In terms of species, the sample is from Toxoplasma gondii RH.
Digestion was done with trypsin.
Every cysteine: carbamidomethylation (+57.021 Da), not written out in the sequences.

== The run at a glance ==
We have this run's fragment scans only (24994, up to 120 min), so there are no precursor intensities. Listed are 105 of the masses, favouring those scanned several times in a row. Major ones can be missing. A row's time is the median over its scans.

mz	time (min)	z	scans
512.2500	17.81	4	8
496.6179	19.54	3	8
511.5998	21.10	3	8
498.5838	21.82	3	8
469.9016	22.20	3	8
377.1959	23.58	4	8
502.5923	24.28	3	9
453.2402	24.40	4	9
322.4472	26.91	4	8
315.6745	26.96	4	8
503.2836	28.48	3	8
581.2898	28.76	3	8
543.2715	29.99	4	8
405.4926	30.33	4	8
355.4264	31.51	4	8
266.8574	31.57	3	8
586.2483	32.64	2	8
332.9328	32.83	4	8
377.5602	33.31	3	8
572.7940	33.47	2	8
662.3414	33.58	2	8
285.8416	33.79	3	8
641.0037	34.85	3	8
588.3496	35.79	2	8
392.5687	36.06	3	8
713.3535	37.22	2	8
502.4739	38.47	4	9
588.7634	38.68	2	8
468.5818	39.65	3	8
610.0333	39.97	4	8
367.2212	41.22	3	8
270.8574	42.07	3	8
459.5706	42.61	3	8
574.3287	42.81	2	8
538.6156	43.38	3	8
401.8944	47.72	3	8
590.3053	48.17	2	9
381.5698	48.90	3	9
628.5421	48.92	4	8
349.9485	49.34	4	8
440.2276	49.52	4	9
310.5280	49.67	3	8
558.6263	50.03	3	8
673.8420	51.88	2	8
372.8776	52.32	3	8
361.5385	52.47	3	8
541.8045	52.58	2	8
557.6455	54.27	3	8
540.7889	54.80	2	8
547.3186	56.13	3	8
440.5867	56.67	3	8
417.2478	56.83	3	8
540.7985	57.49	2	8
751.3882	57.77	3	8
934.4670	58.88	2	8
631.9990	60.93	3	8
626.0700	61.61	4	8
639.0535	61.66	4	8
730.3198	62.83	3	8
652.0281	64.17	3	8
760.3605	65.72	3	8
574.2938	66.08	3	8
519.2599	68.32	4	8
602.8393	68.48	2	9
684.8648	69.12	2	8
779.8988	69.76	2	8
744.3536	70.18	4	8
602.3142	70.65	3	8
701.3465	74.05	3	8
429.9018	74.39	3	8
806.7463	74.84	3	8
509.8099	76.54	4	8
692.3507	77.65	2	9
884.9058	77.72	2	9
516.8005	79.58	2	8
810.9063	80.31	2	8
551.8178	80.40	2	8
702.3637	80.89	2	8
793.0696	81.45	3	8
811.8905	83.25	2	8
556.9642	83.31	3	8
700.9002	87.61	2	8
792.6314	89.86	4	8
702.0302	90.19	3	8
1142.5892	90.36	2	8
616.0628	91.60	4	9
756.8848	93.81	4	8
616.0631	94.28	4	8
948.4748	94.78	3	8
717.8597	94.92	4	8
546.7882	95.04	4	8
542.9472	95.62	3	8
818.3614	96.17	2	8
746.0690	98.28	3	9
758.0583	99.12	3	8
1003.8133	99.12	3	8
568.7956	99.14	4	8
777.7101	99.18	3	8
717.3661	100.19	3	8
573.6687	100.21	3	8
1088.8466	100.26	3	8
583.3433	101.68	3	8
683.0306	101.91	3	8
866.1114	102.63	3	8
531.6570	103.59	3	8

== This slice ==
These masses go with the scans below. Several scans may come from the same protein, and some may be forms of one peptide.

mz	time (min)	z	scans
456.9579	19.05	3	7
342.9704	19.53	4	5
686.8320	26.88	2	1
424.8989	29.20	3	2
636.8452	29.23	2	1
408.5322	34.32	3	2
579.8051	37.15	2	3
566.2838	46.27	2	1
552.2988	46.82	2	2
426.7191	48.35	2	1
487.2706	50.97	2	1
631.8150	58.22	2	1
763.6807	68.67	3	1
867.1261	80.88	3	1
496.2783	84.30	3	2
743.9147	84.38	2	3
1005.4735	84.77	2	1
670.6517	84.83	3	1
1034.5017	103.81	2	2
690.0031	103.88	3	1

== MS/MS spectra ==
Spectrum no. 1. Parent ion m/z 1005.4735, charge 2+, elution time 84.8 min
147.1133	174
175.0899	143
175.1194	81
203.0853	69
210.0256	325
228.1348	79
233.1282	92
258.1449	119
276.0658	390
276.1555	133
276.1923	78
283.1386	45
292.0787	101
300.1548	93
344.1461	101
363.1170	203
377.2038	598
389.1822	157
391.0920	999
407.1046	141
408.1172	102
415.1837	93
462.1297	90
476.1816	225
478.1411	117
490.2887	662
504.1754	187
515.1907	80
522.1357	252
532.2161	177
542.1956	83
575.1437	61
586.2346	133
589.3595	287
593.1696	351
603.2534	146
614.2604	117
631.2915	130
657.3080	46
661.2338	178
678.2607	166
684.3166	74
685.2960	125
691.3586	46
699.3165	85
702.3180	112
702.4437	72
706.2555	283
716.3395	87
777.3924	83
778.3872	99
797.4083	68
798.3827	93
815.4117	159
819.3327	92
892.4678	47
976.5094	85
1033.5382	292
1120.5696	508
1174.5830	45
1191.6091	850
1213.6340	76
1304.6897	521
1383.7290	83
Candidate sequences:
1. AMCDDIIASGCNLVITEK | very strong
Marked peaks:
ion	m/z
y1	147.1133
a2	175.0899
b2	203.0853
int NL	228.1348
y2-H2O	258.1449
int CD	276.0658
y2	276.1555
int MC	292.0787
int DDI	344.1461
b3	363.1170
y3	377.2038
int CDD	391.0920
int MCD	407.1046
b4	478.1411
y4	490.2887
int CDDI	504.1754
int MCDD	522.1357
y5	589.3595
b5	593.1696
a6	678.2607
y6	702.4437
b6	706.2555
y15-H2O^2+	815.4117
b7	819.3327
y8	976.5094
y9	1033.5382
y10	1120.5696
y11-NH3	1174.5830
y11	1191.6091
y12	1304.6897

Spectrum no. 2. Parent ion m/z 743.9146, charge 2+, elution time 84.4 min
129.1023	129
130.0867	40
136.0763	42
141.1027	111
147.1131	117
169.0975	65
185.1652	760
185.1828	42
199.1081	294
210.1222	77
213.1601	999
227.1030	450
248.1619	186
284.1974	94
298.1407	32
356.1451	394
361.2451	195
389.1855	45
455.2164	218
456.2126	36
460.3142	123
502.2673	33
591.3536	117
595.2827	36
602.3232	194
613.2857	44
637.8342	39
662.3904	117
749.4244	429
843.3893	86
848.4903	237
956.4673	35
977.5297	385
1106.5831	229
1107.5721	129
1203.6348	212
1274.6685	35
Candidate sequences:
1. VLAPEEVSAMVLTK | very strong
Marked peaks:
ion	m/z
y1-H2O	129.1023
y1-NH3	130.0867
int AP-CO	141.1027
y1	147.1131
int AP	169.0975
a2	185.1652
int PE-CO	199.1081
b2	213.1601
int PE	227.1030
y2	248.1619
b3	284.1974
int APE	298.1407
int PEE	356.1451
y3	361.2451
int VSAM	389.1855
int PEEV	455.2164
y4	460.3142
y5	591.3536
y11^2+	602.3232
int PEEVSA	613.2857
y12^2+	637.8342
y6	662.3904
y7	749.4244
y8	848.4903
y9	977.5297
y10	1106.5831
y11	1203.6348
y12	1274.6685

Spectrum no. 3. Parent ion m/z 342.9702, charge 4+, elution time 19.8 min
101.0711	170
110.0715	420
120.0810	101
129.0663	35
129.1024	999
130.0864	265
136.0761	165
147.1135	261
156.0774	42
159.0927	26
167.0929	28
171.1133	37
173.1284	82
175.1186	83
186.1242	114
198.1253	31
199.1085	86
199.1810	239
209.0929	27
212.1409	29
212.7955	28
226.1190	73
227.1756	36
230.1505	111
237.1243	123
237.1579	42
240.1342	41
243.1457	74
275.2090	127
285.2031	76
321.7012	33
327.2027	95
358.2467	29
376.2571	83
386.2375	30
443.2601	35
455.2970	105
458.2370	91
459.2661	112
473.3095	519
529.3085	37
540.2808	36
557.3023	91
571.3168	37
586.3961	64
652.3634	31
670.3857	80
Candidate sequences:
1. IINKNTVIPTKK | very strong
Marked peaks:
ion	m/z
y1-H2O	129.1024
y1-NH3	130.0864
y1	147.1135
a2	199.1810
b2	227.1756
y4^2+	237.1579
y2	275.2090
int PTK	327.2027
y3-H2O	358.2467
y3	376.2571
int KNTV	443.2601
y4-H2O	455.2970
int NKNT	458.2370
y4	473.3095
y5	586.3961

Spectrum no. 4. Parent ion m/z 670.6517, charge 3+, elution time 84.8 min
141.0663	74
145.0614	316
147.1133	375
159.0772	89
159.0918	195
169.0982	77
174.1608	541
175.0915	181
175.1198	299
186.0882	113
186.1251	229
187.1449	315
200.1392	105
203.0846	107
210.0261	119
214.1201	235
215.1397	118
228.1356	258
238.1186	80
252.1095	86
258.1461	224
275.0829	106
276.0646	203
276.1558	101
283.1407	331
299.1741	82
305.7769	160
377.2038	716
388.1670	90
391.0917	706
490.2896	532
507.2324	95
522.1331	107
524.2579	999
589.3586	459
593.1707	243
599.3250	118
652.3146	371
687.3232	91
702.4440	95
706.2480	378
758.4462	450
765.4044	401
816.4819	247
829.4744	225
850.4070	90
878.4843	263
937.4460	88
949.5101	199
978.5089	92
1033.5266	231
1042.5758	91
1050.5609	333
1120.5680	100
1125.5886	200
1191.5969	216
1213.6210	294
Same neutral mass as scan 1, in a different charge state and at about the same time. Shared peaks include that scan's y2, y3, y4, y5, y6, y9, y10 and y11.
Candidate sequences:
1. AMCDDIIASGCNLVITEK | very strong
Marked peaks:
ion	m/z
y1	147.1133
a2	175.0915
b2	203.0846
y2-H2O	258.1461
y2	276.1558
y3	377.2038
int CNL	388.1670
int CDD	391.0917
y4	490.2896
int MCDD	522.1331
y5	589.3586
b5	593.1707
y6	702.4440
b6	706.2480
y7	816.4819
y9	1033.5266
y10	1120.5680
y11	1191.5969

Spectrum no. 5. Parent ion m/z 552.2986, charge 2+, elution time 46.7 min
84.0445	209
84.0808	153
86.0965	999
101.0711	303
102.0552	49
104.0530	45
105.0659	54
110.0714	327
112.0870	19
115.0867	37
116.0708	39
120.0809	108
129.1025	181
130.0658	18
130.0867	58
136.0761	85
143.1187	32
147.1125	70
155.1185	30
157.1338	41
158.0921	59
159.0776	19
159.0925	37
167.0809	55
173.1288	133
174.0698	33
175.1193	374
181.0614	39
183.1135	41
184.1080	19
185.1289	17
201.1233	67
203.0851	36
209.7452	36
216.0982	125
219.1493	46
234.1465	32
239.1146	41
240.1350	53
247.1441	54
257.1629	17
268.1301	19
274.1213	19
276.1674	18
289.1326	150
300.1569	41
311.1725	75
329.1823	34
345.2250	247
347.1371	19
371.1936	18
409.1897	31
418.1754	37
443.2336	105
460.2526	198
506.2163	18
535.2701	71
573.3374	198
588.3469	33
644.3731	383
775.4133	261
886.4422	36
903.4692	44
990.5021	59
Candidate sequences:
1. ISQMAIDAVR | very strong
Marked peaks:
ion	m/z
Imm-Q-NH3	84.0445
Imm-L/I	86.0965
Imm-Q	101.0711
Imm-M	104.0530
Imm-R-NH3	112.0870
int AI-CO	157.1338
y1-NH3	158.0921
a2	173.1288
y1	175.1193
b2-H2O	183.1135
int AI	185.1289
b2	201.1233
int MA	203.0851
int SQ	216.0982
y2-NH3	257.1629
int AID	300.1569
b3-H2O	311.1725
b3	329.1823
y3	345.2250
int SQM	347.1371
int AIDA	371.1936
int SQMA	418.1754
y4	460.2526
y5	573.3374
y6	644.3731
y7	775.4133
y8-NH3	886.4422
y8	903.4692
y9	990.5021

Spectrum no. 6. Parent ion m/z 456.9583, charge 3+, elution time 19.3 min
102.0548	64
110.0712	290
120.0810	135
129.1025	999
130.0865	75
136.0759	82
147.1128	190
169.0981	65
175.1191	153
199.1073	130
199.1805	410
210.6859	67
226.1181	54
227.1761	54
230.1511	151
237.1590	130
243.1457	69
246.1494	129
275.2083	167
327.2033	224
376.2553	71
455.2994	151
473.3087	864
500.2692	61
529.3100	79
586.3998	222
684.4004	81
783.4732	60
Same neutral mass as scan 3, in a different charge state and at about the same time. Shared peaks include that scan's b2, y1, y2, y3, y4, y4^2+ and y5.
Candidate sequences:
1. IINKNTVIPTKK | very strong
Marked peaks:
ion	m/z
y1-H2O	129.1025
y1-NH3	130.0865
y1	147.1128
int PT	199.1073
a2	199.1805
b2	227.1761
int TK	230.1511
y4^2+	237.1590
int NK	243.1457
y2	275.2083
int PTK	327.2033
y3	376.2553
y4-H2O	455.2994
y4	473.3087
y5	586.3998
b6	684.4004
b7	783.4732

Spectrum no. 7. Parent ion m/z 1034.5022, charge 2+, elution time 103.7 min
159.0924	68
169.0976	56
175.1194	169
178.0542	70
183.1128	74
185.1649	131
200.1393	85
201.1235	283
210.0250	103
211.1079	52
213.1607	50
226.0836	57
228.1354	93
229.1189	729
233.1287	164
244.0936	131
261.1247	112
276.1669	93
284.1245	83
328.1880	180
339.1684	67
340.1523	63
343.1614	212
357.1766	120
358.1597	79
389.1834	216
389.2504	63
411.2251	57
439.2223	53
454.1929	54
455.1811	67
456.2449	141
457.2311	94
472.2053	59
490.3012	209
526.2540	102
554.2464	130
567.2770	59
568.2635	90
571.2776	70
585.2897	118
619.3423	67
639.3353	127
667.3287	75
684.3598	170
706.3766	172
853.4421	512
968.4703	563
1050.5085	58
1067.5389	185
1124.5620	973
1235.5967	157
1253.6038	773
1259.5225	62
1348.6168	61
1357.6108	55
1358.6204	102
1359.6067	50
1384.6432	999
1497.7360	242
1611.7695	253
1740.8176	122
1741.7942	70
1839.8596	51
Candidate sequences:
1. VEVENLMEGVDFSETLTR | very strong
Marked peaks:
ion	m/z
y1	175.1194
int NL-CO	200.1393
a2	201.1235
b2-H2O	211.1079
int EN-H2O	226.0836
int NL	228.1354
b2	229.1189
int EN	244.0936
y2	276.1669
b3	328.1880
int ENL-H2O	339.1684
int EVE-H2O	340.1523
int VEN	343.1614
int ENL	357.1766
int EVE	358.1597
y3	389.2504
b4-H2O	439.2223
int VENL	456.2449
b4	457.2311
int EVEN	472.2053
y4	490.3012
b5-NH3	554.2464
b5	571.2776
y5	619.3423
b6-NH3	667.3287
b6	684.3598
y6	706.3766
y7	853.4421
y8	968.4703
y9-NH3	1050.5085
y9	1067.5389
y10	1124.5620
y11-H2O	1235.5967
y11	1253.6038
y12	1384.6432
y13	1497.7360
y14	1611.7695
y15	1740.8176

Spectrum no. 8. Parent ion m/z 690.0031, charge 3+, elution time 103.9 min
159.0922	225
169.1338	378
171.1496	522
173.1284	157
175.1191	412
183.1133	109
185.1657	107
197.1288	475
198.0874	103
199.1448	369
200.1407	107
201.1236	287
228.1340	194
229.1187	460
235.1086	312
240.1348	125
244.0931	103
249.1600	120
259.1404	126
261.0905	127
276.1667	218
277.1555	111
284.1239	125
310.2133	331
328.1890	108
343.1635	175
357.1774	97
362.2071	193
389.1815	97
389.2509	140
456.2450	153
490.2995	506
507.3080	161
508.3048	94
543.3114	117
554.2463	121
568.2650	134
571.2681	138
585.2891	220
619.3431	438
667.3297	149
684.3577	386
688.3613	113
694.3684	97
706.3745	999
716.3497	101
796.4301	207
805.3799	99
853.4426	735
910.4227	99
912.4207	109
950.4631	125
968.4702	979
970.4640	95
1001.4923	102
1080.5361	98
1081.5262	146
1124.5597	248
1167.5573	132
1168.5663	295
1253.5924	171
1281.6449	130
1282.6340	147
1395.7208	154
The same neutral mass as scan 7, at another charge and at about the same time. The peaks in common include scan 7's y3, y4, y5, y6, y7, y8, y10 and y11.
Candidate sequences:
1. VEVENLMEGVDFSETLTR | very strong
Marked peaks:
ion	m/z
y1	175.1191
int NL-CO	200.1407
a2	201.1236
int NL	228.1340
b2	229.1187
int FS	235.1086
int EN	244.0931
y2-NH3	259.1404
int ME	261.0905
y2	276.1667
b3	328.1890
int VEN	343.1635
int ENL	357.1774
y3	389.2509
int VENL	456.2450
y4	490.2995
b5-NH3	554.2463
b5	571.2681
y5	619.3431
b6-NH3	667.3297
b6	684.3577
y6-H2O	688.3613
y6	706.3745
y7	853.4426
y8-H2O	950.4631
y8	968.4702
y10	1124.5597
y11	1253.5924
Probably mixed in: VVYLPVLLSGIQCDGFKR, 3+, precursor 688.72. Ions: b2 199.1448, b3 362.2071, y4 507.3080, y7 910.4227, y10 1167.5573

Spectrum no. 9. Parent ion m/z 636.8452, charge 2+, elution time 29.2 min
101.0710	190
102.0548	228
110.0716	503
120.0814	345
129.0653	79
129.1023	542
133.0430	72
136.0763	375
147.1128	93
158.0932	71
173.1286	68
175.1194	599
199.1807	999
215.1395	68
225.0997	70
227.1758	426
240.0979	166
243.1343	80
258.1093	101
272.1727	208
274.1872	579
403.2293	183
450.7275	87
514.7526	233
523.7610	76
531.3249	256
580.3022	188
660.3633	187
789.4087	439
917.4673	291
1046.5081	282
Candidate sequences:
1. LLEQEEKEVR | very strong
Marked peaks:
ion	m/z
Imm-Q	101.0710
Imm-E	102.0548
y1-NH3	158.0932
y1	175.1194
a2	199.1807
int LE-CO	215.1395
b2	227.1758
int EQ-H2O	240.0979
int LE	243.1343
int EQ	258.1093
y2	274.1872
y3	403.2293
y7-NH3^2+	450.7275
y8-H2O^2+	514.7526
y8^2+	523.7610
y4	531.3249
y9^2+	580.3022
y5	660.3633
y6	789.4087
y7	917.4673
y8	1046.5081

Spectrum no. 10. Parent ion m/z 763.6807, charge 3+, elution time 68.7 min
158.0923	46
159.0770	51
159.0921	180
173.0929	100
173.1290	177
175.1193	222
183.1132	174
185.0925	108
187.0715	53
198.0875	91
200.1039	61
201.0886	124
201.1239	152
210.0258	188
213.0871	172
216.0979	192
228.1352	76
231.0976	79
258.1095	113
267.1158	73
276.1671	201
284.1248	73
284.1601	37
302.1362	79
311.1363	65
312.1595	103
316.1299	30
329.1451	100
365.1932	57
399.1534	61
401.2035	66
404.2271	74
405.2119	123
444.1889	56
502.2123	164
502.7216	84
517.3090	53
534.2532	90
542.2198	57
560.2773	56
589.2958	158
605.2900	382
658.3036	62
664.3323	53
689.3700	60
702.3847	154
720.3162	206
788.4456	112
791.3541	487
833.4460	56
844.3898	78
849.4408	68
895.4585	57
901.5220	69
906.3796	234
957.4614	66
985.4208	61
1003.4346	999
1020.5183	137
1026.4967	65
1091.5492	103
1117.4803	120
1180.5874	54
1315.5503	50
Candidate sequences:
1. VTEAQEWLNTNPDADAEETR | very strong
Marked peaks:
ion	m/z
y1-NH3	158.0923
int DA-CO	159.0770
Imm-W	159.0921
int EA-CO	173.0929
a2	173.1290
y1	175.1193
b2-H2O	183.1132
int PD-CO	185.0925
int DA	187.0715
int NT-H2O	198.0875
int AQ	200.1039
int EA	201.0886
b2	201.1239
int PD	213.0871
int NT	216.0979
int LN	228.1352
int TE	231.0976
int QE	258.1095
y2	276.1671
int PDA	284.1248
int TEA	302.1362
int EAQ-H2O	311.1363
b3-H2O	312.1595
int EW	316.1299
int EAQ	329.1451
int PDAD	399.1534
b4	401.2035
y3	405.2119
int QEW	444.1889
y4	534.2532
y5	605.2900
b6	658.3036
y6	720.3162
y7	791.3541
b7	844.3898
y8	906.3796
b8	957.4614
y9-H2O	985.4208
y9	1003.4346
y10	1117.4803
y12-NH3	1315.5503

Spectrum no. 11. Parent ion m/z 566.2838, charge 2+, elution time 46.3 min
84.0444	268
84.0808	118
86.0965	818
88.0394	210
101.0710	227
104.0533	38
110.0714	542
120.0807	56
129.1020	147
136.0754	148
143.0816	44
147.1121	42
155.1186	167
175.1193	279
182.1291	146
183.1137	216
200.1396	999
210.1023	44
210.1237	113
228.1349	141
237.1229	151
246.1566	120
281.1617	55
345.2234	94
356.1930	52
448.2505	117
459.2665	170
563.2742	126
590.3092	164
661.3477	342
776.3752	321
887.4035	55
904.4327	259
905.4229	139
Candidate sequences:
1. NLQDAMNVAR | very strong
Marked peaks:
ion	m/z
Imm-Q-NH3	84.0444
Imm-L/I	86.0965
Imm-D	88.0394
Imm-Q	101.0710
Imm-M	104.0533
y1	175.1193
a2	200.1396
b2-H2O	210.1237
b2	228.1349
y2	246.1566
y3	345.2234
b3	356.1930
y4	459.2665
y5	590.3092
y6	661.3477
y7	776.3752
y8-NH3	887.4035
y8	904.4327

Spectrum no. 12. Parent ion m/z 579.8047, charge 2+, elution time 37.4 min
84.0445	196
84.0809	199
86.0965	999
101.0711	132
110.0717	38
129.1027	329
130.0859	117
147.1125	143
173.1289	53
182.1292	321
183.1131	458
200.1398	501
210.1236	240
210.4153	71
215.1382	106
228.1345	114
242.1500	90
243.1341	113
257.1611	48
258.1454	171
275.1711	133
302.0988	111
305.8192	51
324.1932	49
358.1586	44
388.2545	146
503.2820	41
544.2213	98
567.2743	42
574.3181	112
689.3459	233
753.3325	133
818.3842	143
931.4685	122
Candidate sequences:
1. QVLEDADLQK | very strong
Marked peaks:
ion	m/z
Imm-E-H2O	84.0445
Imm-K-NH3	84.0809
Imm-L/I	86.0965
a1	101.0711
y1-H2O	129.1027
y1-NH3	130.0859
y1	147.1125
a2	200.1398
b2-H2O	210.1236
int LE-CO	215.1382
b2	228.1345
int LQ	242.1500
int LE	243.1341
y2-H2O	257.1611
y2-NH3	258.1454
y2	275.1711
int DAD	302.0988
b3-NH3	324.1932
int LED	358.1586
y3	388.2545
y4	503.2820
b5-H2O	567.2743
y5	574.3181
y6	689.3459
b7-H2O	753.3325
y7	818.3842
y8	931.4685

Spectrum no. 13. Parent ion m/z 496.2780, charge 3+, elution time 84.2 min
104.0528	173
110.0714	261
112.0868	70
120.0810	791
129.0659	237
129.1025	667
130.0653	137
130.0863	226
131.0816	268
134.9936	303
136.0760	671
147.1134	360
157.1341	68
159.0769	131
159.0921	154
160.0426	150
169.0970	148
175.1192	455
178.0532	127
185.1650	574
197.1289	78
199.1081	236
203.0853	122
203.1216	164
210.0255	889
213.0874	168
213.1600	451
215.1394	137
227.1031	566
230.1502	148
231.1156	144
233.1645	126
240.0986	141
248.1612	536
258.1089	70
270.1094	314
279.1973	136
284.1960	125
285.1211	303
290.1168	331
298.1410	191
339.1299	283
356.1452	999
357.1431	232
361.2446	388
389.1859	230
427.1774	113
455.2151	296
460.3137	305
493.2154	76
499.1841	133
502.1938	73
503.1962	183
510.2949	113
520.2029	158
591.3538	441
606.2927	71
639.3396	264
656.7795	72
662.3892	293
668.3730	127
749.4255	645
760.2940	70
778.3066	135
Same neutral mass as scan 2, at another charge and at about the same time. Recurring here: that scan's b3, y1, y2, y3, y4, y5, y6 and y7.
Candidate sequences:
1. VLAPEEVSAMVLTK | very strong
Marked peaks:
ion	m/z
Imm-M	104.0528
y1-H2O	129.1025
y1-NH3	130.0863
y1	147.1134
a2	185.1650
b2	213.1600
y2-H2O	230.1502
y2	248.1612
b3	284.1960
int SAM	290.1168
int APE	298.1410
int PEE	356.1452
y3	361.2446
int VSAM	389.1859
int PEEV	455.2151
y4	460.3137
b5	510.2949
y5	591.3538
b6	639.3396
y6	662.3892
y7	749.4255

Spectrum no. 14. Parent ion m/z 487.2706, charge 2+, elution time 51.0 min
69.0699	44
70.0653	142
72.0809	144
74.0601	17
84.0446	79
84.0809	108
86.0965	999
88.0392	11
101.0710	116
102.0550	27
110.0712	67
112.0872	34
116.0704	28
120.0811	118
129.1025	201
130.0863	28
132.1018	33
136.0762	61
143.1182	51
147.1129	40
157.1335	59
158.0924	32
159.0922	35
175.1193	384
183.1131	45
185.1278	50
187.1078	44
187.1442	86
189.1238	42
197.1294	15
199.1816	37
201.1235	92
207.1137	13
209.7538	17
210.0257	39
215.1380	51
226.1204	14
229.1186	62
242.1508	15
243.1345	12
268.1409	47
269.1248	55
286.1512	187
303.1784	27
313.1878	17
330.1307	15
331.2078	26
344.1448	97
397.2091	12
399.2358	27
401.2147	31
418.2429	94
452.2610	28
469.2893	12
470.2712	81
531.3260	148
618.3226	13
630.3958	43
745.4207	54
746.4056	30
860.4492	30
Candidate sequences:
1. IDDVLSGVR | very strong
Marked peaks:
ion	m/z
Imm-V	72.0809
Imm-L/I	86.0965
Imm-D	88.0392
Imm-R-NH3	112.0872
y1-NH3	158.0924
y1	175.1193
a2	201.1235
b2	229.1186
int DDV	330.1307
y3	331.2078
b3	344.1448
y4-NH3	401.2147
y4	418.2429
y5	531.3260
y6	630.3958
y7	745.4207
y8	860.4492

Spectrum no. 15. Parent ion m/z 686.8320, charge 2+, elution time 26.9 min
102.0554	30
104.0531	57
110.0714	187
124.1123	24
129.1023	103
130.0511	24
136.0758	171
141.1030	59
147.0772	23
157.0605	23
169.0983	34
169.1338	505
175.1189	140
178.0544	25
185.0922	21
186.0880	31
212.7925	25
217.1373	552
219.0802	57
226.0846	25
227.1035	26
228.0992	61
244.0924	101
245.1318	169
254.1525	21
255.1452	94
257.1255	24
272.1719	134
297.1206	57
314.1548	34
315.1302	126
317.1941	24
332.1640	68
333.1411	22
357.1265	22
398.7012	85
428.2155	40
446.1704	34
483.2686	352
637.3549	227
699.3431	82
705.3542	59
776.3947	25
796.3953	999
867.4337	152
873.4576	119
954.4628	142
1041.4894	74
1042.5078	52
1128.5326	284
Candidate sequences:
1. IMSSSAPSEPNPR | very strong
Marked peaks:
ion	m/z
Imm-E	102.0554
Imm-M	104.0531
int AP-CO	141.1030
int AP	169.0983
y1	175.1189
int PS	185.0922
a2	217.1373
int MS	219.0802
int EP	227.1035
b2	245.1318
y2-NH3	255.1452
y2	272.1719
b3-H2O	314.1548
b3	332.1640
int SSSA	333.1411
y7^2+	398.7012
y4	483.2686
y6	699.3431
y7	796.3953
y8	867.4337
y9	954.4628
y10	1041.4894
y11	1128.5326

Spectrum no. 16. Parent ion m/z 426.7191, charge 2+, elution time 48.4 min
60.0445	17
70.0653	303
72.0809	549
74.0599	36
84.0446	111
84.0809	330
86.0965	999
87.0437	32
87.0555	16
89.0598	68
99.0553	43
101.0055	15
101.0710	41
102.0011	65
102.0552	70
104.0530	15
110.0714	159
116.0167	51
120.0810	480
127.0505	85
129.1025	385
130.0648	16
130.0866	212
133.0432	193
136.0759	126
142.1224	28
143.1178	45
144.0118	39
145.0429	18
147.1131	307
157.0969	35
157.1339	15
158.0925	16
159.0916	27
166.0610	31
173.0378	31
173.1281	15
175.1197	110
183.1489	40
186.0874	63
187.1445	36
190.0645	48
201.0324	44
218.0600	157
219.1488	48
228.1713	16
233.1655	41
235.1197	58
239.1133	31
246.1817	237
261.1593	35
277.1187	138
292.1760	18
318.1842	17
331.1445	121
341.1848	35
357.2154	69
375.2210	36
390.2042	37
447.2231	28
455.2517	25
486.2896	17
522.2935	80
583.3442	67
Candidate sequences:
1. CGLFEVK | very strong
Marked peaks:
ion	m/z
Imm-V	72.0809
Imm-E-H2O	84.0446
Imm-K-NH3	84.0809
Imm-L/I	86.0965
Imm-E	102.0552
Imm-F	120.0810
y1-H2O	129.1025
y1-NH3	130.0866
a1	133.0432
y1	147.1131
a2	190.0645
b2	218.0600
y2-H2O	228.1713
int LF-CO	233.1655
y2	246.1817
int LF	261.1593
int FE	277.1187
int GLF	318.1842
b3	331.1445
y3-H2O	357.2154
y3	375.2210
int LFE	390.2042
int GLFE	447.2231
y4	522.2935

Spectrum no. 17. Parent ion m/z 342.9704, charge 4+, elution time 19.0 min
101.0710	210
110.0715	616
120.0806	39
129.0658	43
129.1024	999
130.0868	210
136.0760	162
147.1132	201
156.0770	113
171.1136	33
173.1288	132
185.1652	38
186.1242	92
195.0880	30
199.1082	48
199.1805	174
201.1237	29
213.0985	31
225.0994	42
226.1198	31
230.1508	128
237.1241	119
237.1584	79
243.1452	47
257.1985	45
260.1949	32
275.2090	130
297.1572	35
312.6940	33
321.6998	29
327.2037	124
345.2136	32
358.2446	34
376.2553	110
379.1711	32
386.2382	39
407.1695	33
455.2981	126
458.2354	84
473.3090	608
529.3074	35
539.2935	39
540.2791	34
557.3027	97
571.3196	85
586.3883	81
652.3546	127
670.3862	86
The same neutral mass as scan 6, in a different charge state and at about the same time. Recurring here: that scan's y1, y2, y3, y4, y4^2+ and y5.
Candidate sequences:
1. IINKNTVIPTKK | strong
Marked peaks:
ion	m/z
y1-H2O	129.1024
y1-NH3	130.0868
y1	147.1132
a2	199.1805
y4^2+	237.1584
y2-H2O	257.1985
y2	275.2090
int PTK	327.2037
y3-H2O	358.2446
y3	376.2553
y4-H2O	455.2981
int NKNT	458.2354
y4	473.3090
y5	586.3883

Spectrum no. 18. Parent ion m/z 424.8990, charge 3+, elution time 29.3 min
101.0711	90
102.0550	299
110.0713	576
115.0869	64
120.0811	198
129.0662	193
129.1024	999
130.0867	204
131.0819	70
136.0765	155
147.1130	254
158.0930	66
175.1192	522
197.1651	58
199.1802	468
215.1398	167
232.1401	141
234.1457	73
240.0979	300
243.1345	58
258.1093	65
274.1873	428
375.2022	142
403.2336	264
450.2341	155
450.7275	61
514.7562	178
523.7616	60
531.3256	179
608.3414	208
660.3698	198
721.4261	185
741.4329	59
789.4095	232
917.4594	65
The same neutral mass as scan 9, at another charge and at about the same time. Shared peaks include scan 9's y1, y2, y3, y4, y5, y6, y7 and y8^2+.
Candidate sequences:
1. LLEQEEKEVR | very strong
Marked peaks:
ion	m/z
Imm-Q	101.0711
Imm-E	102.0550
y1-NH3	158.0930
y1	175.1192
a2	199.1802
y2	274.1873
y3	403.2336
y7-H2O^2+	450.2341
y7-NH3^2+	450.7275
y8-H2O^2+	514.7562
y8^2+	523.7616
y4	531.3256
y5	660.3698
y6	789.4095
y7	917.4594

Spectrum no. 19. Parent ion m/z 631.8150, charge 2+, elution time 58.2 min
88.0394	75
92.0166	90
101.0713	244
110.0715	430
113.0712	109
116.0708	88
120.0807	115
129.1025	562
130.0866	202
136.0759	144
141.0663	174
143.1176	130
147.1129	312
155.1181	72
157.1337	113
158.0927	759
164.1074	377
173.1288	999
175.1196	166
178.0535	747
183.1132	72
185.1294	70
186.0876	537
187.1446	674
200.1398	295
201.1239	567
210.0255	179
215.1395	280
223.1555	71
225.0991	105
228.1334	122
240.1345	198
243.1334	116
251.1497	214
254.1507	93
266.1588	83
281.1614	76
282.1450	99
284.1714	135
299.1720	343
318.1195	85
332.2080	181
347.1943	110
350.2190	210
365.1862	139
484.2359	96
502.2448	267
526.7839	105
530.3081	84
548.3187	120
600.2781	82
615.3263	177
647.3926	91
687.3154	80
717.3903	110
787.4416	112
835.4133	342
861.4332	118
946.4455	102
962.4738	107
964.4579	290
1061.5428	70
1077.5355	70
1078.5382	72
Candidate sequences:
1. NALEGYLHSMK | very strong
Marked peaks:
ion	m/z
Imm-H	110.0715
y1-H2O	129.1025
y1-NH3	130.0866
Imm-Y	136.0759
y1	147.1129
a2	158.0927
b2	186.0876
b3-H2O	281.1614
b3-NH3	282.1450
b3	299.1720
y3	365.1862
y4-H2O	484.2359
y4	502.2448
y5	615.3263
y7	835.4133
y8-H2O	946.4455
y8	964.4579
y9	1077.5355
y9 isotope	1078.5382

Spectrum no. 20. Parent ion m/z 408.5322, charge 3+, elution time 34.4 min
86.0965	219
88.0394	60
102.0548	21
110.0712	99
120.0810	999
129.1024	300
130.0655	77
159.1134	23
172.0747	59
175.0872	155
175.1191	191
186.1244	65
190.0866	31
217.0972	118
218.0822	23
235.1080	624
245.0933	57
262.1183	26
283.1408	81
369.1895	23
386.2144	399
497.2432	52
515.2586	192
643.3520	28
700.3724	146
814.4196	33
Candidate sequences:
1. DFFNGKEPNR | very strong
Marked peaks:
ion	m/z
a1	88.0394
Imm-E	102.0548
Imm-F	120.0810
y1	175.1191
int GK	186.1244
a2	235.1080
b2-H2O	245.0933
int FN	262.1183
y3-NH3	369.1895
y3	386.2144
y4-H2O	497.2432
y4	515.2586
y5	643.3520
y6	700.3724
y7	814.4196

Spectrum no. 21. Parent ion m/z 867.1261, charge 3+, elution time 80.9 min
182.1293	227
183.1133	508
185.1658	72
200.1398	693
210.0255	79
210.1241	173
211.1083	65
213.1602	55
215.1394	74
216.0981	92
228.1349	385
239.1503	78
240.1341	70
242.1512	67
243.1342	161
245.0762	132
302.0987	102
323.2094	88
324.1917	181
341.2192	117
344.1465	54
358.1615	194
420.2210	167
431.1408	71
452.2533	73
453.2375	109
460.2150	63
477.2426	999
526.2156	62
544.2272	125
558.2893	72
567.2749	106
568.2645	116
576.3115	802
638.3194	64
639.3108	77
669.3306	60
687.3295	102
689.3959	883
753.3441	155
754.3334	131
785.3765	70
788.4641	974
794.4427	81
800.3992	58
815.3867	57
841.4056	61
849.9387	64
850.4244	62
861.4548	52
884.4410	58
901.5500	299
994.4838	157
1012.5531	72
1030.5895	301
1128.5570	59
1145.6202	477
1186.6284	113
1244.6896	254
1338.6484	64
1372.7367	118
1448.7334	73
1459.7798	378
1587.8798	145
Candidate sequences:
1. QVLEDADLQKSQVDEIVLVGGSTR | very strong
Marked peaks:
ion	m/z
int VL-CO	185.1658
a2	200.1398
b2-H2O	210.1241
b2-NH3	211.1083
int VL	213.1602
int LE-CO	215.1394
int SQ	216.0981
b2	228.1349
int LQ	242.1512
int LE	243.1342
int ED	245.0762
int DAD	302.0987
b3-H2O	323.2094
b3-NH3	324.1917
b3	341.2192
int VDE	344.1465
int LED	358.1615
y4	420.2210
int EDAD	431.1408
b4-H2O	452.2533
b4-NH3	453.2375
y5-NH3	460.2150
y5	477.2426
b5-H2O	567.2749
b5-NH3	568.2645
y6	576.3115
b6-H2O	638.3194
y7	689.3959
b7-H2O	753.3441
b7-NH3	754.3334
y8	788.4641
y15^2+	794.4427
b15-NH3^2+	841.4056
parent-NH3^3+	861.4548
b8	884.4410
y9	901.5500
b9-H2O	994.4838
y10	1030.5895
y11	1145.6202
y22^2+	1186.6284
y12	1244.6896
b12-NH3	1338.6484
y13	1372.7367
y14	1459.7798
y15	1587.8798

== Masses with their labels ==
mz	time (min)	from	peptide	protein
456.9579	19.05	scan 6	IINKNTVIPTKK	Chaperonin protein BiP (A0A0F7V8D8)
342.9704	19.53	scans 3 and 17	IINKNTVIPTKK	Chaperonin protein BiP (A0A0F7V8D8)
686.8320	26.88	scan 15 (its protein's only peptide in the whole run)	IMSSSAPSEPNPR	Uncharacterized protein (B9PZT0) (rests on one peptide)
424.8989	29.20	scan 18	LLEQEEKEVR	T-complex protein 1 subunit gamma (B9Q045)
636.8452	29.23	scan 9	LLEQEEKEVR	T-complex protein 1 subunit gamma (B9Q045)
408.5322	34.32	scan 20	DFFNGKEPNR	Chaperonin protein BiP (A0A0F7V8D8)
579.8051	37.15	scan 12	QVLEDADLQK	Chaperonin protein BiP (A0A0F7V8D8)
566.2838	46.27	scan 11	NLQDAMNVAR	T-complex protein 1 subunit gamma (B9Q045)
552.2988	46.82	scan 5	ISQMAIDAVR	T-complex protein 1 subunit gamma (B9Q045)
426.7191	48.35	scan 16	CGLFEVK	T-complex protein 1 subunit gamma (B9Q045)
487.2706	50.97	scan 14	IDDVLSGVR	T-complex protein 1 subunit gamma (B9Q045)
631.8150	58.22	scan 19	NALEGYLHSMK	Chaperonin protein BiP (A0A0F7V8D8)
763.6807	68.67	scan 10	VTEAQEWLNTNPDADAEETR	Chaperonin protein BiP (A0A0F7V8D8)
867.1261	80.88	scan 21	QVLEDADLQKSQVDEIVLVGGSTR	Chaperonin protein BiP (A0A0F7V8D8)
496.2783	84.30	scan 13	VLAPEEVSAMVLTK	Chaperonin protein BiP (A0A0F7V8D8)
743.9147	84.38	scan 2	VLAPEEVSAMVLTK	Chaperonin protein BiP (A0A0F7V8D8)
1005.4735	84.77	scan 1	AMCDDIIASGCNLVITEK	T-complex protein 1 subunit gamma (B9Q045)
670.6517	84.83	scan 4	AMCDDIIASGCNLVITEK	T-complex protein 1 subunit gamma (B9Q045)
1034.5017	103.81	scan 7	VEVENLMEGVDFSETLTR	Chaperonin protein BiP (A0A0F7V8D8)
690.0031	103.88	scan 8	VEVENLMEGVDFSETLTR	Chaperonin protein BiP (A0A0F7V8D8)

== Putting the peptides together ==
- Scans 1, 4, 5, 9, 11, 14, 16 and 18: 6 peptides of T-complex protein 1 subunit gamma (BN1205_043850, B9Q045). These scans cover residues 174-183, 270-297, 350-356, 393-402 and 524-532 of its 556 residues.
- Scans 2, 3, 6, 7, 8, 10, 12, 13, 17, 19, 20 and 21: 8 peptides of Chaperonin protein BiP (BN1205_095730, A0A0F7V8D8). These scans cover residues 148-161, 315-332, 352-375, 385-394, 443-454, 570-580 and 605-624 of its 668 residues.